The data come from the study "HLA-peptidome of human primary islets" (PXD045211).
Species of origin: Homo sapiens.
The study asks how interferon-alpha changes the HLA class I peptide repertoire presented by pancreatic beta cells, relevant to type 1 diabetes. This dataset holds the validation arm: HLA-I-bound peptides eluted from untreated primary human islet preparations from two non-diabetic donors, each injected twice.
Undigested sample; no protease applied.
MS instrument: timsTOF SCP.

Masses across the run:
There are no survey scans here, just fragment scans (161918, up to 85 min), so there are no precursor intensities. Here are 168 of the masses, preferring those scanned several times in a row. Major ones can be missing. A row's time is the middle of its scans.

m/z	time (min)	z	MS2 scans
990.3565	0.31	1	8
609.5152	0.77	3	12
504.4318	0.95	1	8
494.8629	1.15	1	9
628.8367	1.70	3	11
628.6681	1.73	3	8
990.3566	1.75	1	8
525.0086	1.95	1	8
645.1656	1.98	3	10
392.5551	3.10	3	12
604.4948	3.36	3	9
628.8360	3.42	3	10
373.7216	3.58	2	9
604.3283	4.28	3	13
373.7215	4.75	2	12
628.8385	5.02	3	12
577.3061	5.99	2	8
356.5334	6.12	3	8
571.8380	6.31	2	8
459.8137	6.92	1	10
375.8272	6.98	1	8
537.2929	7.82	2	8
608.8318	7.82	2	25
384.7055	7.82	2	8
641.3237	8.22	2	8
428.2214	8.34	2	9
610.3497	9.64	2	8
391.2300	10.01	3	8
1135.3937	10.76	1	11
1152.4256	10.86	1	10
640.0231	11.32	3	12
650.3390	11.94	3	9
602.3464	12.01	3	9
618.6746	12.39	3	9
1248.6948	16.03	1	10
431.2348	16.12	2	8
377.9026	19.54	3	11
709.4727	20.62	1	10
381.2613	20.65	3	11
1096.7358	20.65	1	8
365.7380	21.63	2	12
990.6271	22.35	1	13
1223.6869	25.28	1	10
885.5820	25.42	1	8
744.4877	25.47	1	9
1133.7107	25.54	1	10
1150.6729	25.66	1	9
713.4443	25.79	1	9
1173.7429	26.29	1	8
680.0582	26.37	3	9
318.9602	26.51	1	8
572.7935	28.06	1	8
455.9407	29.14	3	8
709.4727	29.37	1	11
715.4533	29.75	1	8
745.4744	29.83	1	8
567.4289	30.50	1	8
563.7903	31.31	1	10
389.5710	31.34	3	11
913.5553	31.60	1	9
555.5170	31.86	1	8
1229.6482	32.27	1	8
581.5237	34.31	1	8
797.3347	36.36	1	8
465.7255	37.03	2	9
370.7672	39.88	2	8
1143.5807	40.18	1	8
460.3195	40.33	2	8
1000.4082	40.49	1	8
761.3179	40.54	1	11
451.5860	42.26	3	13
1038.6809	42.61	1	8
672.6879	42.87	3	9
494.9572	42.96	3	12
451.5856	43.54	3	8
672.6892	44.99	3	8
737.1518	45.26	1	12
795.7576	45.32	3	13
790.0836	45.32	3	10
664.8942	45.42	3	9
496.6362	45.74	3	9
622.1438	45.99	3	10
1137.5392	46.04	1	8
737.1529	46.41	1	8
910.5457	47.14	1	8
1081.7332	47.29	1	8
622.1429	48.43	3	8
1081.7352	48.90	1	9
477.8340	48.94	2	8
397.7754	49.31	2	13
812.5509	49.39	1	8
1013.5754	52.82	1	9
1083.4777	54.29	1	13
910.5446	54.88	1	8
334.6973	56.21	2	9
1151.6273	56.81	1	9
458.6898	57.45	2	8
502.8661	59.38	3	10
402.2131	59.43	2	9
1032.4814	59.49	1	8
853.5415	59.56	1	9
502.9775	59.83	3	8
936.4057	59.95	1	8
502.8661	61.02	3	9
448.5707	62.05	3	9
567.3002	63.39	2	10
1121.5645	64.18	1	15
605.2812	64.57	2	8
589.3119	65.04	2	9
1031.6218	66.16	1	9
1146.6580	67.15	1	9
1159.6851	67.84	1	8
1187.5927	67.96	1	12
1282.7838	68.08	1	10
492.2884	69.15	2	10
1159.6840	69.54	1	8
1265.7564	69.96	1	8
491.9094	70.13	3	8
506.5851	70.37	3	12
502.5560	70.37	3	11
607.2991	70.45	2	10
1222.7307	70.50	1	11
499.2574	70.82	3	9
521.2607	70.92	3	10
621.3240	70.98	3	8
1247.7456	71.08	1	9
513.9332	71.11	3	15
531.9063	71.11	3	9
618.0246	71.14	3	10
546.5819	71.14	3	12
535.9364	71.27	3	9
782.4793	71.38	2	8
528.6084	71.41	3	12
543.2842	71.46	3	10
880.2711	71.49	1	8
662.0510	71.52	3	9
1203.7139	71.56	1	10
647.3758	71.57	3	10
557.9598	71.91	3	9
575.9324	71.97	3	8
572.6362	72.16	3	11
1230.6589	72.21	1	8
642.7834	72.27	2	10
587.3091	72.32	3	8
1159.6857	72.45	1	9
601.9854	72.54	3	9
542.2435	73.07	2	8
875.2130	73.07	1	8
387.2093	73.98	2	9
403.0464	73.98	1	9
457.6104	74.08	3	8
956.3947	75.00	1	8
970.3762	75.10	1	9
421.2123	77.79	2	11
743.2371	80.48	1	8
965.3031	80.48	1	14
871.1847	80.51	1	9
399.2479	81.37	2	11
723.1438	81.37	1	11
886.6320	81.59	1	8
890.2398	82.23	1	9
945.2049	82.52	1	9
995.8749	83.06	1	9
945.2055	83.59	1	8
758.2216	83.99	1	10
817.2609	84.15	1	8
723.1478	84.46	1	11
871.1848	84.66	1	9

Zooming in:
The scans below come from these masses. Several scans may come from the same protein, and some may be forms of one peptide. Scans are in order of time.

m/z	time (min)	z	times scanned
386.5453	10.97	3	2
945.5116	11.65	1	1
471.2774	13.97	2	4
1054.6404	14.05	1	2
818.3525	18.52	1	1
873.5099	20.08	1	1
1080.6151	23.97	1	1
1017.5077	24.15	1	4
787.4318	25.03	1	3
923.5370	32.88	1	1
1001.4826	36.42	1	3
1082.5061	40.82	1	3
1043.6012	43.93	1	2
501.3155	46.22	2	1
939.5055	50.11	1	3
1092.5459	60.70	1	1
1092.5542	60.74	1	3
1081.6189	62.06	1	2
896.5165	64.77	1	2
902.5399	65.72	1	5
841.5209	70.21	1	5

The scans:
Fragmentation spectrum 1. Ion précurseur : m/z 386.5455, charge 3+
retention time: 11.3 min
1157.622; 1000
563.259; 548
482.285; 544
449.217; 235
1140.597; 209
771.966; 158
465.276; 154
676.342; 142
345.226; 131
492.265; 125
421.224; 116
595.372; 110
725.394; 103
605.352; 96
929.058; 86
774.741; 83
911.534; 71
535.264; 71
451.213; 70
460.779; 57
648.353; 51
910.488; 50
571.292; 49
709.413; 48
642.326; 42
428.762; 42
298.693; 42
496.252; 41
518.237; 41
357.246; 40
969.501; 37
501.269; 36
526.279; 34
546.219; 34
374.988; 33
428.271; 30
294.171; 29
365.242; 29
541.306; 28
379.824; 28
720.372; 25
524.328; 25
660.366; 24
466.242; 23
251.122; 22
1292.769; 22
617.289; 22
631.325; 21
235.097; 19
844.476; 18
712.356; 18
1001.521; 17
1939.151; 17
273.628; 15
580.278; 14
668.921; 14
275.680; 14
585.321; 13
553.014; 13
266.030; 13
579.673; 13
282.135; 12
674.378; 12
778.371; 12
Peak assignments: y3 345.226, y4 482.285, y5 595.372, y6 709.413, y8 1001.521, y8²⁺ 501.269, b3 449.217, b4 563.259, b4²⁺ 282.135, b5 676.342, b7 969.501, b8-NH3²⁺ 526.279, a3 421.224, a4 535.264, a5 648.353, parent 1157.622, int HR 294.171
Putative peptide: REYNLHRVA (prob. 90%); alternatively RENYIHRIG (prob. 5%)
The evidence is split between these peptides.
Source protein: Interstitial collagenase (MMP1, P03956)

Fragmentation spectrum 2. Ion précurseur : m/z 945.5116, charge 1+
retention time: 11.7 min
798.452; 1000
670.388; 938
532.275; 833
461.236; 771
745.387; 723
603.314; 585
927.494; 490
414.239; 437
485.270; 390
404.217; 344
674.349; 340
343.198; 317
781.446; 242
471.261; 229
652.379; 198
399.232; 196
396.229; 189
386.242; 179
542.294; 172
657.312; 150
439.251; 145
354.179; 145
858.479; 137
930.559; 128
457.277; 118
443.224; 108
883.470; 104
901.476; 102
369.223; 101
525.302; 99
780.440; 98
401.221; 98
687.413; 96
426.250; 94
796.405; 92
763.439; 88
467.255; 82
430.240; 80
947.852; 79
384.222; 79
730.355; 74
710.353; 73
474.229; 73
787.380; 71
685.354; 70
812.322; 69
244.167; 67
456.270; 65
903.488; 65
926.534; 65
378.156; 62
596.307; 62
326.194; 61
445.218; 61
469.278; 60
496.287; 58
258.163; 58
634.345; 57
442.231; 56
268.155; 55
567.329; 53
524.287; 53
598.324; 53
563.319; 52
Peak assignments: y3 404.217, y4 461.236, y5 532.275, y6 603.314, y7 674.349, y8 745.387, y9 858.479, b4 343.198, b5 414.239, b6 485.270, b7 542.294, b8 670.388, b9 798.452, y4-H2O 443.224, y7-NH3 657.312, b5-H2O 396.229, b6-H2O 467.255, b7-H2O 524.287, b8-H2O 652.379, b9-H2O 780.440, a3 244.167, a5 386.242, a6 457.277, parent-H2O 927.494
Putative peptide: SLAAAAGKQE (prob. 99%)
Source protein: Somatostatin (SST, P61278)

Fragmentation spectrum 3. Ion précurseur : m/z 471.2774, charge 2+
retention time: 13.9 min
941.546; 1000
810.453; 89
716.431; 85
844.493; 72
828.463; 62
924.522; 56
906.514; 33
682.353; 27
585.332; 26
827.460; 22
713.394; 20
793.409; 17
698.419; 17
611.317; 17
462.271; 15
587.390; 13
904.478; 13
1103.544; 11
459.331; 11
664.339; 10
Peak assignments: y4 459.331, y5 587.390, y6 716.431, y7 844.493, b5 611.317, b6 682.353, b7 810.453, y6-H2O 698.419, y7-NH3 827.460, b6-H2O 664.339, parent-H2O²⁺ 462.271, parent 941.546
Putative peptide: PQEQKAKI (prob. 99%)
Source protein: Catenin alpha-1 (CTNNA1, P35221)

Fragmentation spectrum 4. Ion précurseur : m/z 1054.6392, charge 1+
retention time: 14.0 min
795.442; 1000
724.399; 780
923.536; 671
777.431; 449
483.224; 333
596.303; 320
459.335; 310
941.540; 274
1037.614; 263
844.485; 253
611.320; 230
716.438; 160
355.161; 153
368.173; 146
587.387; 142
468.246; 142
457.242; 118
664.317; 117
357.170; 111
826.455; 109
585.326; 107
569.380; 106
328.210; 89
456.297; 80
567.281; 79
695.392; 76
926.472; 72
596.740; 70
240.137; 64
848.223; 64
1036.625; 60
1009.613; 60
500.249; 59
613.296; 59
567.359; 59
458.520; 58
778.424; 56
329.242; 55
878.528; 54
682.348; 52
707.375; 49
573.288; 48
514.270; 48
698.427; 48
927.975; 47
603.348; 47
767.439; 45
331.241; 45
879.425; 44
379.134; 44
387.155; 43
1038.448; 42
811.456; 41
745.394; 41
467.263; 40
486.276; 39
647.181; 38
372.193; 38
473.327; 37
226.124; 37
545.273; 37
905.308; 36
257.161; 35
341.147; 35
Relative to scan 3, the neutral mass is about 113.09 Da heavier. Recurring here: scan 3's y4, y5, y6 and y7. Shifted by that mass: scan 3's b5 to 724.399 (b6 here), b6 to 795.442 (b7 here), b7 to 923.536 (b8 here).
Peak assignments: y3 331.241, y4 459.335, y5 587.387, y6 716.438, y7 844.485, y8 941.540, b4 468.246, b5 596.303, b6 724.399, b7 795.442, b8 923.536, y6-H2O 698.427, b6-NH3 707.375, b7-H2O 777.431, b7-NH3 778.424, a7 767.439, parent-H2O 1036.625, parent-NH3 1037.614, int QK 257.161, int PQE 355.161, int QKAK 456.297, int EQKA 457.242, int PQEQ 483.224, int QEQK 514.270, int PQEQK 611.320, int PQEQKA 682.348
Putative peptide: LPQEQKAKI (prob. 99%)
Source protein: Catenin alpha-1 (CTNNA1, P35221)

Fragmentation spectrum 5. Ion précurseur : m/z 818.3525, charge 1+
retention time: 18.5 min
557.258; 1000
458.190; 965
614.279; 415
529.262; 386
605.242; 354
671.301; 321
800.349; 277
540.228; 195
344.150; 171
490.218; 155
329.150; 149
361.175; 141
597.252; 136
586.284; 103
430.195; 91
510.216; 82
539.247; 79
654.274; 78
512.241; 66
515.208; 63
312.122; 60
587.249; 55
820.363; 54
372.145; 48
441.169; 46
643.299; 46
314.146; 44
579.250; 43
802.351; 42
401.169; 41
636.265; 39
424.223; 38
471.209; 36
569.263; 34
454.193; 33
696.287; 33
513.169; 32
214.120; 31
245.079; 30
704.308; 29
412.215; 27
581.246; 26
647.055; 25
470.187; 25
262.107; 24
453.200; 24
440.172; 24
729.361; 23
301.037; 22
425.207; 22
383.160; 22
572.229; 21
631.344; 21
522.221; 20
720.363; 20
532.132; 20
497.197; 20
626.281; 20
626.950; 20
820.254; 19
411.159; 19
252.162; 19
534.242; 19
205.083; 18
Peak assignments: y2 205.083, y3 262.107, y4 361.175, y5 490.218, y6 605.242, y7 704.308, b2 214.120, b3 329.150, b4 458.190, b5 557.258, b6 614.279, b7 671.301, b4-H2O 440.172, b4-NH3 441.169, b5-H2O 539.247, b5-NH3 540.228, b6-NH3 597.252, b7-NH3 654.274, a4 430.195, a5 529.262, a6 586.284, a7 643.299, parent-H2O 800.349, int DE 245.079, int VDE 344.150, int DEVG 401.169
Putative peptide: NVDEVGGE (prob. 99%)
Source protein: Hemoglobin subunit beta (HBB, P68871) (or a close relative)

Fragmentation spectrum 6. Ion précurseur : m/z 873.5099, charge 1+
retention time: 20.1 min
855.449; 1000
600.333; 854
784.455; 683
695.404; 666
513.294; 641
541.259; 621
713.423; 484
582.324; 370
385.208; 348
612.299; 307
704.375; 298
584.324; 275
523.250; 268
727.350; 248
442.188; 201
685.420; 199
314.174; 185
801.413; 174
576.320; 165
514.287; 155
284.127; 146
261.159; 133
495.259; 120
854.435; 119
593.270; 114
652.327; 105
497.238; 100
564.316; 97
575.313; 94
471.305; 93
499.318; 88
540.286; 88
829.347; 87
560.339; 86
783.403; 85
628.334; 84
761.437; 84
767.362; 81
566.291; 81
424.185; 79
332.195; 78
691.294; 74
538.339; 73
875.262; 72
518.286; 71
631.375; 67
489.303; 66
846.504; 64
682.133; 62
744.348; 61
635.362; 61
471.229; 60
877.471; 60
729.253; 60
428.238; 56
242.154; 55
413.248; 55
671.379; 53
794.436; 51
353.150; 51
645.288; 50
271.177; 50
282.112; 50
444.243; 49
Peak assignments: y5 489.303, y6 560.339, y7 631.375, b3 314.174, b4 385.208, b6 600.333, b7 713.423, b8 784.455, b6-H2O 582.324, b7-H2O 695.404, a7 685.420, int AAK 271.177
Putative peptide: LEAAKSIAA (prob. 99%)
Source protein: Talin-1 (TLN1, Q9Y490) (or a close relative)

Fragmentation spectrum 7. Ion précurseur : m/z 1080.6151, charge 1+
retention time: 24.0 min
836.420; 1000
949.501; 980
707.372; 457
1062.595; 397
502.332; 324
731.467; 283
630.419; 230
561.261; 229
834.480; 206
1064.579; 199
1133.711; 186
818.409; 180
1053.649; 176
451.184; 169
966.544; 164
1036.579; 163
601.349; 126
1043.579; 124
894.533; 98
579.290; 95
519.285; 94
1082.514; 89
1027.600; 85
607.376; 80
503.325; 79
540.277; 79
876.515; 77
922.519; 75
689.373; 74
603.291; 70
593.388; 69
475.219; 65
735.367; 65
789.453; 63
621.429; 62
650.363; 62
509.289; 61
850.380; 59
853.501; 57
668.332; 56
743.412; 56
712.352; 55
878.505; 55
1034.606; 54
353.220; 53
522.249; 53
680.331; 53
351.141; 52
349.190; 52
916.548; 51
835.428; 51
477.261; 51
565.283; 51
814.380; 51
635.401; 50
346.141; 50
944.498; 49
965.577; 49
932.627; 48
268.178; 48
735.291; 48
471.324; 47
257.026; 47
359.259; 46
Peak assignments: y4 502.332, y5 630.419, y6 731.467, y7 894.533, y8 965.577, b4 451.184, b5 579.290, b6 707.372, b7 836.420, b8 949.501, y7-H2O 876.515, b5-H2O 561.261, b6-H2O 689.373, b7-H2O 818.409, parent-H2O 1062.595
Putative peptide: DAYTKKELI (prob. 99%)
Source protein: Talin-1 (TLN1, Q9Y490)

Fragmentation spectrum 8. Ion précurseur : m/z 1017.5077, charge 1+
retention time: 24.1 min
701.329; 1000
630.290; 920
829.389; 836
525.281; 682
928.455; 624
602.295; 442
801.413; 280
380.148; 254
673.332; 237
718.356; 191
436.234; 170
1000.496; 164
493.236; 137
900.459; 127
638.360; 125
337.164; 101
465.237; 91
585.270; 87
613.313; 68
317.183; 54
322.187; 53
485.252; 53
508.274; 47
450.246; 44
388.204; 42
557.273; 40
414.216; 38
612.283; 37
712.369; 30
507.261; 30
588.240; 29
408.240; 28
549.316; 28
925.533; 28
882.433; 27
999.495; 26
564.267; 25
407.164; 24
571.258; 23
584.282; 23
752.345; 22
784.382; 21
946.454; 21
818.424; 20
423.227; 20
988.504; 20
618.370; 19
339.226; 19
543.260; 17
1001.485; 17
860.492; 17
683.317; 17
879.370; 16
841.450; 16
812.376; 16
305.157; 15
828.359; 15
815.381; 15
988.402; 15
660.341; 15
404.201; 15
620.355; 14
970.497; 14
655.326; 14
Peak assignments: y3 317.183, y5 525.281, y6 638.360, b3 380.148, b4 493.236, b5 630.290, b6 701.329, b7 829.389, b8 928.455, b5-H2O 612.283, b6-H2O 683.317, a4 465.237, a5 602.295, a6 673.332, a8 900.459, parent-H2O 999.495, int IHA 322.187, int HAQ 337.164, int YIH 414.216, int HAQV 436.234, int IHAQ 450.246, int YIHA 485.252, int EYIH 543.260
Putative peptide: SEYIHAQVA (prob. 99%)
Source protein: Peptidyl-prolyl cis-trans isomerase FKBP9 (FKBP9, O95302) (or a close relative)

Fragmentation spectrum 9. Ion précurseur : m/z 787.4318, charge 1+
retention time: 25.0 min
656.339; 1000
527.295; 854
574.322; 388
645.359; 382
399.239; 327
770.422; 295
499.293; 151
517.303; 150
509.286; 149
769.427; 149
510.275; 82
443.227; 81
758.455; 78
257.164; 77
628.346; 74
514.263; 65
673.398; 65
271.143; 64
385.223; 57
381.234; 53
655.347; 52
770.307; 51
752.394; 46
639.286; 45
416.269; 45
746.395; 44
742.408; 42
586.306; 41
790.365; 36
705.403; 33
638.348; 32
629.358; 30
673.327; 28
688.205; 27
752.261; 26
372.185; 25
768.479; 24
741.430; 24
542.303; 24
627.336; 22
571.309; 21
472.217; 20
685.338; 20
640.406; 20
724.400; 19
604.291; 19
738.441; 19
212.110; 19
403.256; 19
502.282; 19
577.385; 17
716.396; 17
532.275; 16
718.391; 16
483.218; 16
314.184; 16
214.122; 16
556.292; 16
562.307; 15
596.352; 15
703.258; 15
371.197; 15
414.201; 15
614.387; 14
Peak assignments: y4 517.303, y5 574.322, y6 645.359, y7 716.396, b3 214.122, b4 271.143, b5 399.239, b6 527.295, b7 656.339, y3-H2O 371.197, y4-H2O 499.293, b6-H2O 509.286, b6-NH3 510.275, a7 628.346, parent-H2O 769.427, int KQ 257.164, int GKQ 314.184, int AGKQ 385.223, int GKQE 443.227, a7 isotope 629.358
Putative peptide: AAAGKQEL (prob. 99%)
Source protein: Somatostatin (SST, P61278)

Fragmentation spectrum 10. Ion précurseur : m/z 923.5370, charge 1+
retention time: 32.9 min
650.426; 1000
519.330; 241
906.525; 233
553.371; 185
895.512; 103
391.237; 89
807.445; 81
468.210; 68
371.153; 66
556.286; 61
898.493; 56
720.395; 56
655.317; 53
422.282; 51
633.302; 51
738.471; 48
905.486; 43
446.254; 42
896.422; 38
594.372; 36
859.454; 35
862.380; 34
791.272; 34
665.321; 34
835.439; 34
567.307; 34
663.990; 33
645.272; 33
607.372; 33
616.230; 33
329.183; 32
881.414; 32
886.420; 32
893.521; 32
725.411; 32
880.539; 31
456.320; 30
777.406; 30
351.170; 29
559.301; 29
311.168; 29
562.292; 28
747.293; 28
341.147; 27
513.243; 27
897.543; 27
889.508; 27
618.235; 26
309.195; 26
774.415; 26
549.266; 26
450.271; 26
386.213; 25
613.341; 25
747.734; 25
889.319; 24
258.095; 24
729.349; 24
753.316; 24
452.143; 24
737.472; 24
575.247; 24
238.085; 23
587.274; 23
Peak assignments: y4 456.320, y5 553.371, y6 650.426, b4 371.153, b5 468.210, b8-H2O 774.415, int PPPV 391.237, int PPVK 422.282, int PPPVK 519.330
Putative peptide: DASPPPVKI (prob. 85%)
Source protein: Basement membrane-specific heparan sulfate proteoglycan core protein (HSPG2, P98160)

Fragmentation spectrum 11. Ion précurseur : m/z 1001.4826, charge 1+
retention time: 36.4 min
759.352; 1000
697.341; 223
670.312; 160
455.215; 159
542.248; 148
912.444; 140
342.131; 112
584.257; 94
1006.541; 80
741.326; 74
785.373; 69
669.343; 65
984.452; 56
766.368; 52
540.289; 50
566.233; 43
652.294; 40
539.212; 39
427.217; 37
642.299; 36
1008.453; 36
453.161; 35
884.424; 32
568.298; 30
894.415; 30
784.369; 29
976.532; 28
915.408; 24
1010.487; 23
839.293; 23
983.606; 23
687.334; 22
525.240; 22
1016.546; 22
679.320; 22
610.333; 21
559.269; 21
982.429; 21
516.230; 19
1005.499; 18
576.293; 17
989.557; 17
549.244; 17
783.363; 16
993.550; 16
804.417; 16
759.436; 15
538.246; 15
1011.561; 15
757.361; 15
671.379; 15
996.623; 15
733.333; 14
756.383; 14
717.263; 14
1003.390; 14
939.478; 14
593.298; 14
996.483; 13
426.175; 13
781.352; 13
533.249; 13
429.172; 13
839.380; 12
Peak assignments: y5 533.249, y7 759.352, b5 584.257, b6 697.341, b7 784.369, b8 912.444, y5-NH3 516.230, b6-H2O 679.320, b7-H2O 766.368, b8-H2O 894.415, a6 669.343, a7 756.383, a8 884.424, parent-NH3 984.452, int PED 342.131, int PEDL 455.215, int PEDLS 542.248, int PEDLSQ 670.312
Putative peptide: LEPEDLSQA (prob. 99%)
Source protein: Somatostatin (SST, P61278)

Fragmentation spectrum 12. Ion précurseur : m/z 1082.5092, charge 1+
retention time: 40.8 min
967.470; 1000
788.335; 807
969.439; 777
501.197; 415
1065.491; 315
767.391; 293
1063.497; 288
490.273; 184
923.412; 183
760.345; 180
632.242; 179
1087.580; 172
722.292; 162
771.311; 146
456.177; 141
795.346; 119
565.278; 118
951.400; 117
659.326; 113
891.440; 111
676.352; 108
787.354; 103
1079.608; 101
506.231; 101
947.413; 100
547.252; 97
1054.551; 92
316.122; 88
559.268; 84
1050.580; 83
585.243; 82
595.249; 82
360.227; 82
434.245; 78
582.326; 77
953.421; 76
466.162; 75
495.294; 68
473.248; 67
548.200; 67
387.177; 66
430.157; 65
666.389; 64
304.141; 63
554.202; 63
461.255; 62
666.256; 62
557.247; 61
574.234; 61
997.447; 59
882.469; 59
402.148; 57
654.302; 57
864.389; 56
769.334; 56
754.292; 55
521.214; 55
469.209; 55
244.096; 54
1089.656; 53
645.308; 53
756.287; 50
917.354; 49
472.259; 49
Peak assignments: y4 582.326, y6 767.391, y8 967.470, b3 316.122, b4 430.157, b5 501.197, b6 632.242, b7 788.335, b8 951.400, y4-NH3 565.278, b7-NH3 771.311, a7 760.345, a8 923.412, parent-NH3 1065.491, int EN 244.096
Putative peptide: DAENAMRYI (prob. 99%)
Source protein: Nuclear cap-binding protein subunit 2 (NCBP2, P52298)

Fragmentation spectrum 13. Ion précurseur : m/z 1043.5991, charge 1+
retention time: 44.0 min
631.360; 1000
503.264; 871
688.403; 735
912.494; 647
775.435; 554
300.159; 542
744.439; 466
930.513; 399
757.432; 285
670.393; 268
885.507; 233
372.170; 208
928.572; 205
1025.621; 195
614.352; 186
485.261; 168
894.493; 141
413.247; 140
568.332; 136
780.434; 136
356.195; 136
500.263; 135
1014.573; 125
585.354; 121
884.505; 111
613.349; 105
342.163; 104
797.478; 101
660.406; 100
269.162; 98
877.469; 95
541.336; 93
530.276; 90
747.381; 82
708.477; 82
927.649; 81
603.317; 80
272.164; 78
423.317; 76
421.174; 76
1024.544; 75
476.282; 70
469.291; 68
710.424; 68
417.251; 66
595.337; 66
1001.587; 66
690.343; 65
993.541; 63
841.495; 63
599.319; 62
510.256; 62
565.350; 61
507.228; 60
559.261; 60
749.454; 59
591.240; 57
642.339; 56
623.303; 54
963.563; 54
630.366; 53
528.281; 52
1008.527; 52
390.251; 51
Peak assignments: y2 269.162, y3 356.195, y4 503.264, y5 631.360, y6 744.439, y8 928.572, b3 300.159, b4 413.247, b5 541.336, b6 688.403, b7 775.435, b8 912.494, y4-H2O 485.261, y5-H2O 613.349, b6-H2O 670.393, b7-H2O 757.432, b8-H2O 894.493, a3 272.164, a6 660.406, a8 884.505, int FSH 372.170, int LKFS 476.282, int KFSH 500.263
Putative peptide: DALLKFSHI (prob. 99%)
Source protein: Bax inhibitor 1 (TMBIM6, P55061)

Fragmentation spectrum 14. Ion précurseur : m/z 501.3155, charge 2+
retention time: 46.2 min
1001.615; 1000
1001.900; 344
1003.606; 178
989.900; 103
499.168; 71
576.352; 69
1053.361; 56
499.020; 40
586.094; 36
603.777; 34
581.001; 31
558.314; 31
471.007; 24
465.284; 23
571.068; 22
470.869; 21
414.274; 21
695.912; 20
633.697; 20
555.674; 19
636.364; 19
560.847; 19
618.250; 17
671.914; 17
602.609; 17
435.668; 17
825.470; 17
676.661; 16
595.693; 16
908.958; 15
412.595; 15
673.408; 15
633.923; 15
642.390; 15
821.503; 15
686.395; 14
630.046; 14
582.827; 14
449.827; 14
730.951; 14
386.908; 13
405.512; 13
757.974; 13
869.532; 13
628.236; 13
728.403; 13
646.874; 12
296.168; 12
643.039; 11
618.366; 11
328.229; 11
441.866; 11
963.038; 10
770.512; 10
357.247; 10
Peak assignments: no ion series assigned
Putative peptide: no confident match

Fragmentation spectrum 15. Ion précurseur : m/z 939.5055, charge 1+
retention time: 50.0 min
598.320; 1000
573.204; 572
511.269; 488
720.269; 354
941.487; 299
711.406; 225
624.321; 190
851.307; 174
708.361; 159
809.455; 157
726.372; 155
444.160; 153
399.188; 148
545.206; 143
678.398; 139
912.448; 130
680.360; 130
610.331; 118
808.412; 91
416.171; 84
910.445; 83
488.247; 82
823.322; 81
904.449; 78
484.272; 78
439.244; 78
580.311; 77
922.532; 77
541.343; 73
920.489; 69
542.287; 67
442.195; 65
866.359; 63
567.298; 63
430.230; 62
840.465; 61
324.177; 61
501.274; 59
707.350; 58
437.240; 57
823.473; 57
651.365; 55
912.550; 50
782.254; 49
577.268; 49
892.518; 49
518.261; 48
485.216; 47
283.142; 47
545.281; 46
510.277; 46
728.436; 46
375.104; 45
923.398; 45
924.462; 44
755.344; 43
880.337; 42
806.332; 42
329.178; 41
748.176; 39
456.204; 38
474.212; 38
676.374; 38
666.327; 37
Peak assignments: y5 430.230, y6 501.274, y7 598.320, y8 711.406, b4 439.244, b5 510.277, b6 567.298, b7 624.321, b9 808.412, y7-H2O 580.311, int PAGG 283.142
Putative peptide: MPLPAGGPSI (prob. 99%)
Source protein: Nuclear receptor corepressor 1 (NCOR1, O75376)

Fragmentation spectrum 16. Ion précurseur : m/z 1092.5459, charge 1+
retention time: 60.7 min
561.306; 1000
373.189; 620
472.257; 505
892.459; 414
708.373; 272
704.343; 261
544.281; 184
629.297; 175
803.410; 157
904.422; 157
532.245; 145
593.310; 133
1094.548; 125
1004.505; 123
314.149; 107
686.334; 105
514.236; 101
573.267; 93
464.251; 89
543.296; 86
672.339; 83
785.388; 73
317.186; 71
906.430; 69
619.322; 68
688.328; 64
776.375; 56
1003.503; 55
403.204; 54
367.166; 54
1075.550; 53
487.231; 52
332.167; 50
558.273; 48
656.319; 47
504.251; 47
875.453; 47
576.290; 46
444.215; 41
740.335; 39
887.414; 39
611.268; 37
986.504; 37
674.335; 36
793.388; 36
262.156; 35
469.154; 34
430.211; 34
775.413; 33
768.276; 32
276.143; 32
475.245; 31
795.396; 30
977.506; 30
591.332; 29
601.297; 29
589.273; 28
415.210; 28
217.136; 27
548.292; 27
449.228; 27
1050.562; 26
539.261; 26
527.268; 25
Peak assignments: y3 317.186, y4 464.251, y5 561.306, y6 708.373, y7 795.396, y8 892.459, b5 532.245, b6 629.297, b7 776.375, b8 904.422, b9 1003.503, y5-NH3 544.281, y8-NH3 875.453, b5-H2O 514.236, b8-NH3 887.414, a5 504.251, a6 601.297, int PSF-H2O 314.149, int PSF 332.167, int PFQ 373.189, int PFQV 472.257, int PSFPF 576.290, int PSFPFQ 704.343
Putative peptide: AEPSFPFQVA (prob. 99%)
Source protein: Centrosomal protein of 295 kDa (CEP295, Q9C0D2)

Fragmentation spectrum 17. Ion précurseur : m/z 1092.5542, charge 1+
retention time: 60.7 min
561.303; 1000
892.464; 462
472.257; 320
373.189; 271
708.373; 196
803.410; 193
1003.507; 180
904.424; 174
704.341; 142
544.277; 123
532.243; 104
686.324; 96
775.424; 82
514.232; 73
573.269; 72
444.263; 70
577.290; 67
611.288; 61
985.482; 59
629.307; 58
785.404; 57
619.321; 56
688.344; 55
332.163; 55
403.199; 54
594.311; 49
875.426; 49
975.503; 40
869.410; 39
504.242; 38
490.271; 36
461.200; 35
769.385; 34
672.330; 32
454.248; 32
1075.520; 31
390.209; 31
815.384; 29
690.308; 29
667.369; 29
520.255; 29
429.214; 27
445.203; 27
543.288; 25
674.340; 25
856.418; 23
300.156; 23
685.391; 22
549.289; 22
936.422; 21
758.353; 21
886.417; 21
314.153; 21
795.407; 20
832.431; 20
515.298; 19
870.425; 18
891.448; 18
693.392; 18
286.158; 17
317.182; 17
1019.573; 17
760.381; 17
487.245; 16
Same precursor as scan 16 and at about the same time. Shared peaks include that scan's b6, b8, b9, y3, y5, y6, y7 and y8.
Peak assignments: y3 317.182, y5 561.303, y6 708.373, y7 795.407, y8 892.464, b5 532.243, b6 629.307, b8 904.424, b9 1003.507, y5-NH3 544.277, y8-NH3 875.426, b5-H2O 514.232, b6-H2O 611.288, b7-H2O 758.353, b8-H2O 886.417, b9-H2O 985.482, a5 504.242, a9 975.503, parent-NH3 1075.520, int PSF-H2O 314.153, int PSF 332.163, int PFQ 373.189, int PSFP 429.214, int EPSF 461.200, int PFQV 472.257, int FPFQ 520.255, int PSFPFQ 704.341
Putative peptide: AEPSFPFQVA (prob. 99%)
Source protein: Centrosomal protein of 295 kDa (CEP295, Q9C0D2)

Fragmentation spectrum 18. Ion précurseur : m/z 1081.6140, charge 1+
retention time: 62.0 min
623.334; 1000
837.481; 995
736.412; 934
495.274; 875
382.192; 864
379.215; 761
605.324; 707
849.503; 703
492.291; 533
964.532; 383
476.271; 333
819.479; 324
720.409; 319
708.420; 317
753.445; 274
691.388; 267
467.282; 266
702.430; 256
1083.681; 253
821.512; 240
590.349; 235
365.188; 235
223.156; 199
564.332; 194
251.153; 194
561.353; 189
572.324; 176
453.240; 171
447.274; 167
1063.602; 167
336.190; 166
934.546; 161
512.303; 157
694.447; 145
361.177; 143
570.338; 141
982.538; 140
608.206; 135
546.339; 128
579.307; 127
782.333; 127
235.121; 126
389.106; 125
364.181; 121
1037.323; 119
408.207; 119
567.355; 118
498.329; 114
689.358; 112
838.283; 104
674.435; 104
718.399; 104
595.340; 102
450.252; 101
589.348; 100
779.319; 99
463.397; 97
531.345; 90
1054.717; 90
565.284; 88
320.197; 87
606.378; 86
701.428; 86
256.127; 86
Peak assignments: y7 837.481, y8 934.546, b3 382.192, b4 495.274, b5 623.334, b6 736.412, b7 849.503, b8 964.532, y7-H2O 819.479, b5-H2O 605.324, b6-H2O 718.399, a4 467.282, a5 595.340, a6 708.420, a7 821.512, parent-H2O 1063.602, int HL-CO 223.156, int PH 235.121, int HL 251.153, int HLQ 379.215, int PHLQ 476.271, int HLQL 492.291, int PHLQL 589.348, int PHLQLL 702.430
Putative peptide: FPHLQLLDV (prob. 99%)
Source protein: Leucine-rich repeat-containing protein 58 (LRRC58, Q96CX6)

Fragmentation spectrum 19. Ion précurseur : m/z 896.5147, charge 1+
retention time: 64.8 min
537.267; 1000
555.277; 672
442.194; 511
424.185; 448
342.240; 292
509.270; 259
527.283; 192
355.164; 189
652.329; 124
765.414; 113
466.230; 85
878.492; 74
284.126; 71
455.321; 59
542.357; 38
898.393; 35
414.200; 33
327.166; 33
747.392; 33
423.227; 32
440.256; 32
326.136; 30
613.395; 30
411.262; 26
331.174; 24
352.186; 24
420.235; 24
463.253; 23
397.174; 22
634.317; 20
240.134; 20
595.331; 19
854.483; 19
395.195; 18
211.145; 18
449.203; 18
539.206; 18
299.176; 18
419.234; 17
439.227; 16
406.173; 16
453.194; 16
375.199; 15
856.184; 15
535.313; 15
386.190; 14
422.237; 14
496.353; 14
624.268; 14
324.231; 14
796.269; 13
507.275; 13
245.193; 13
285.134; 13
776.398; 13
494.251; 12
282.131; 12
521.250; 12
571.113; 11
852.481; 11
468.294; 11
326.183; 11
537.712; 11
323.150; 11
Peak assignments: y2 245.193, y3 342.240, y4 455.321, y5 542.357, y6 613.395, b3 284.126, b4 355.164, b5 442.194, b6 555.277, b7 652.329, b8 765.414, y3-H2O 324.231, b5-H2O 424.185, b6-H2O 537.267, b7-H2O 634.317, b8-H2O 747.392, a4 327.166, a5 414.200, a6 527.283, parent-H2O 878.492, int LP 211.145, int PAA 240.134, int SLPI 411.262, int PAASL 440.256, b3 isotope 285.134
Putative peptide: DPAASLPII (prob. 99%)
Source protein: Centrosomal protein of 44 kDa (CEP44, Q9C0F1)

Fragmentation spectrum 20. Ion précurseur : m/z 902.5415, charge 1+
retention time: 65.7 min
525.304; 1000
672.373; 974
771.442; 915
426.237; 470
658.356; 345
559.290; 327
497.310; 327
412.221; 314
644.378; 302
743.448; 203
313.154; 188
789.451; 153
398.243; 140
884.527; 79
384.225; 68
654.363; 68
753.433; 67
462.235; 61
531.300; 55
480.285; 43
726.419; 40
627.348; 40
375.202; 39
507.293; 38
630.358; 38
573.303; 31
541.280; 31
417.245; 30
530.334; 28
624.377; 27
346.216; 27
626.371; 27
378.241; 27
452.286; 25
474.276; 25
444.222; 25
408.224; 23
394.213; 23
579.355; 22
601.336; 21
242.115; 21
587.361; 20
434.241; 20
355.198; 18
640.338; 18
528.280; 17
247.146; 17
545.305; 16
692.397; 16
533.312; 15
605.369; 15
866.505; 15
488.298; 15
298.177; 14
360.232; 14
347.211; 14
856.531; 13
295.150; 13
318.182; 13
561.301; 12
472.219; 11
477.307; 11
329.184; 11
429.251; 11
Peak assignments: y3 378.241, y4 477.307, y6 605.369, y7 692.397, y8 789.451, b3 298.177, b4 355.198, b5 426.237, b6 525.304, b7 672.373, b8 771.442, y3-H2O 360.232, b5-H2O 408.224, b6-H2O 507.293, b7-H2O 654.363, b8-H2O 753.433, a5 398.243, a6 497.310, a7 644.378, a8 743.448, parent-H2O 884.527, int PSG 242.115, int VF 247.146, int PSGA 313.154, int AVF 318.182, int VFV 346.216, int GAVF 375.202, int PSGAV 412.221, int AVFV 417.245, int PSGAVF 559.290
Putative peptide: LPSGAVFVI (prob. 95%)
Source protein: N-acetylgalactosamine kinase (GALK2, Q01415)

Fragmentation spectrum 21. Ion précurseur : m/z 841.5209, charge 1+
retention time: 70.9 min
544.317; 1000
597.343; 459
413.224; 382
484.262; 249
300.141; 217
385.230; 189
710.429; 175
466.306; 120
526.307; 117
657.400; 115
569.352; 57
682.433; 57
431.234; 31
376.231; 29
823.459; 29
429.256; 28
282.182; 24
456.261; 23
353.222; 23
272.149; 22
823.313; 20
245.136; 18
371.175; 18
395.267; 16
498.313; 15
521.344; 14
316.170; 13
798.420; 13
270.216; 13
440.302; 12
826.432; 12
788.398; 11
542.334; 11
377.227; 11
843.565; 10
Peak assignments: y3 376.231, y5 544.317, y6 657.400, b4 395.267, b5 466.306, b6 597.343, b7 710.429, y4-H2O 429.256, a3 270.216, a6 569.352, a7 682.433, int MI 245.136, int AIP 282.182, int PAM 300.141, int AMI 316.170, int AIPA 353.222, int IPAM 413.224
Putative peptide: IAIPAMII (prob. 99%)
Source protein: E3 ubiquitin-protein ligase RNF19A (RNF19A, Q9NV58)

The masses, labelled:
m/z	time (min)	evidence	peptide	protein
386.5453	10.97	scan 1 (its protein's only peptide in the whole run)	REYNLHRVA	MMP1 (rests on one peptide)
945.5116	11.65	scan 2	SLAAAAGKQE	SST
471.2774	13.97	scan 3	PQEQKAKI	CTNNA1
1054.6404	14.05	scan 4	LPQEQKAKI	CTNNA1
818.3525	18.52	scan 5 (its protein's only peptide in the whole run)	NVDEVGGE	HBB (or a close relative) (rests on one peptide)
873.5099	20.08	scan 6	LEAAKSIAA	TLN1 (or a close relative)
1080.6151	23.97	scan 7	DAYTKKELI	TLN1
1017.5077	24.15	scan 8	SEYIHAQVA	FKBP9 (or a close relative)
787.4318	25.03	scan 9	AAAGKQEL	SST
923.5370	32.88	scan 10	DASPPPVKI	HSPG2
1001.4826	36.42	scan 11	LEPEDLSQA	SST
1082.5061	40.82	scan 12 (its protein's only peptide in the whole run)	DAENAMRYI	NCBP2 (rests on one peptide)
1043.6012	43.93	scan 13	DALLKFSHI	TMBIM6
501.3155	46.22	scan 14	unknown	-
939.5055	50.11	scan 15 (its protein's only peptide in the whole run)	MPLPAGGPSI	NCOR1 (rests on one peptide)
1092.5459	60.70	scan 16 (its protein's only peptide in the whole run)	AEPSFPFQVA	CEP295 (rests on one peptide)
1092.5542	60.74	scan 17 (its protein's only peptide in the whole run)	AEPSFPFQVA	CEP295 (rests on one peptide)
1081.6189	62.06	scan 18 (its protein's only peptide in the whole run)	FPHLQLLDV	LRRC58 (rests on one peptide)
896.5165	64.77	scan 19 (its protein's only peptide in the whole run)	DPAASLPII	CEP44 (rests on one peptide)
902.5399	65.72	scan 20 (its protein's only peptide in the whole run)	LPSGAVFVI	GALK2 (rests on one peptide)
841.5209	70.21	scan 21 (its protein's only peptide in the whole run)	IAIPAMII	RNF19A (rests on one peptide)

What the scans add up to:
- Scans 2, 9 and 11: 3 peptides of Somatostatin (SST, P61278). These scans cover residues 38-48 and 68-76 of its 116 residues.
- Scans 3 and 4: 2 peptides of Catenin alpha-1 (CTNNA1, P35221). These scans cover residues 676-684 of its 906 residues.
- Scans 6 and 7: 2 peptides of Talin-1 (TLN1, Q9Y490). These scans cover residues 1943-1951 and 2346-2354 of its 2541 residues. 1 of the peptides could also come from a close relative.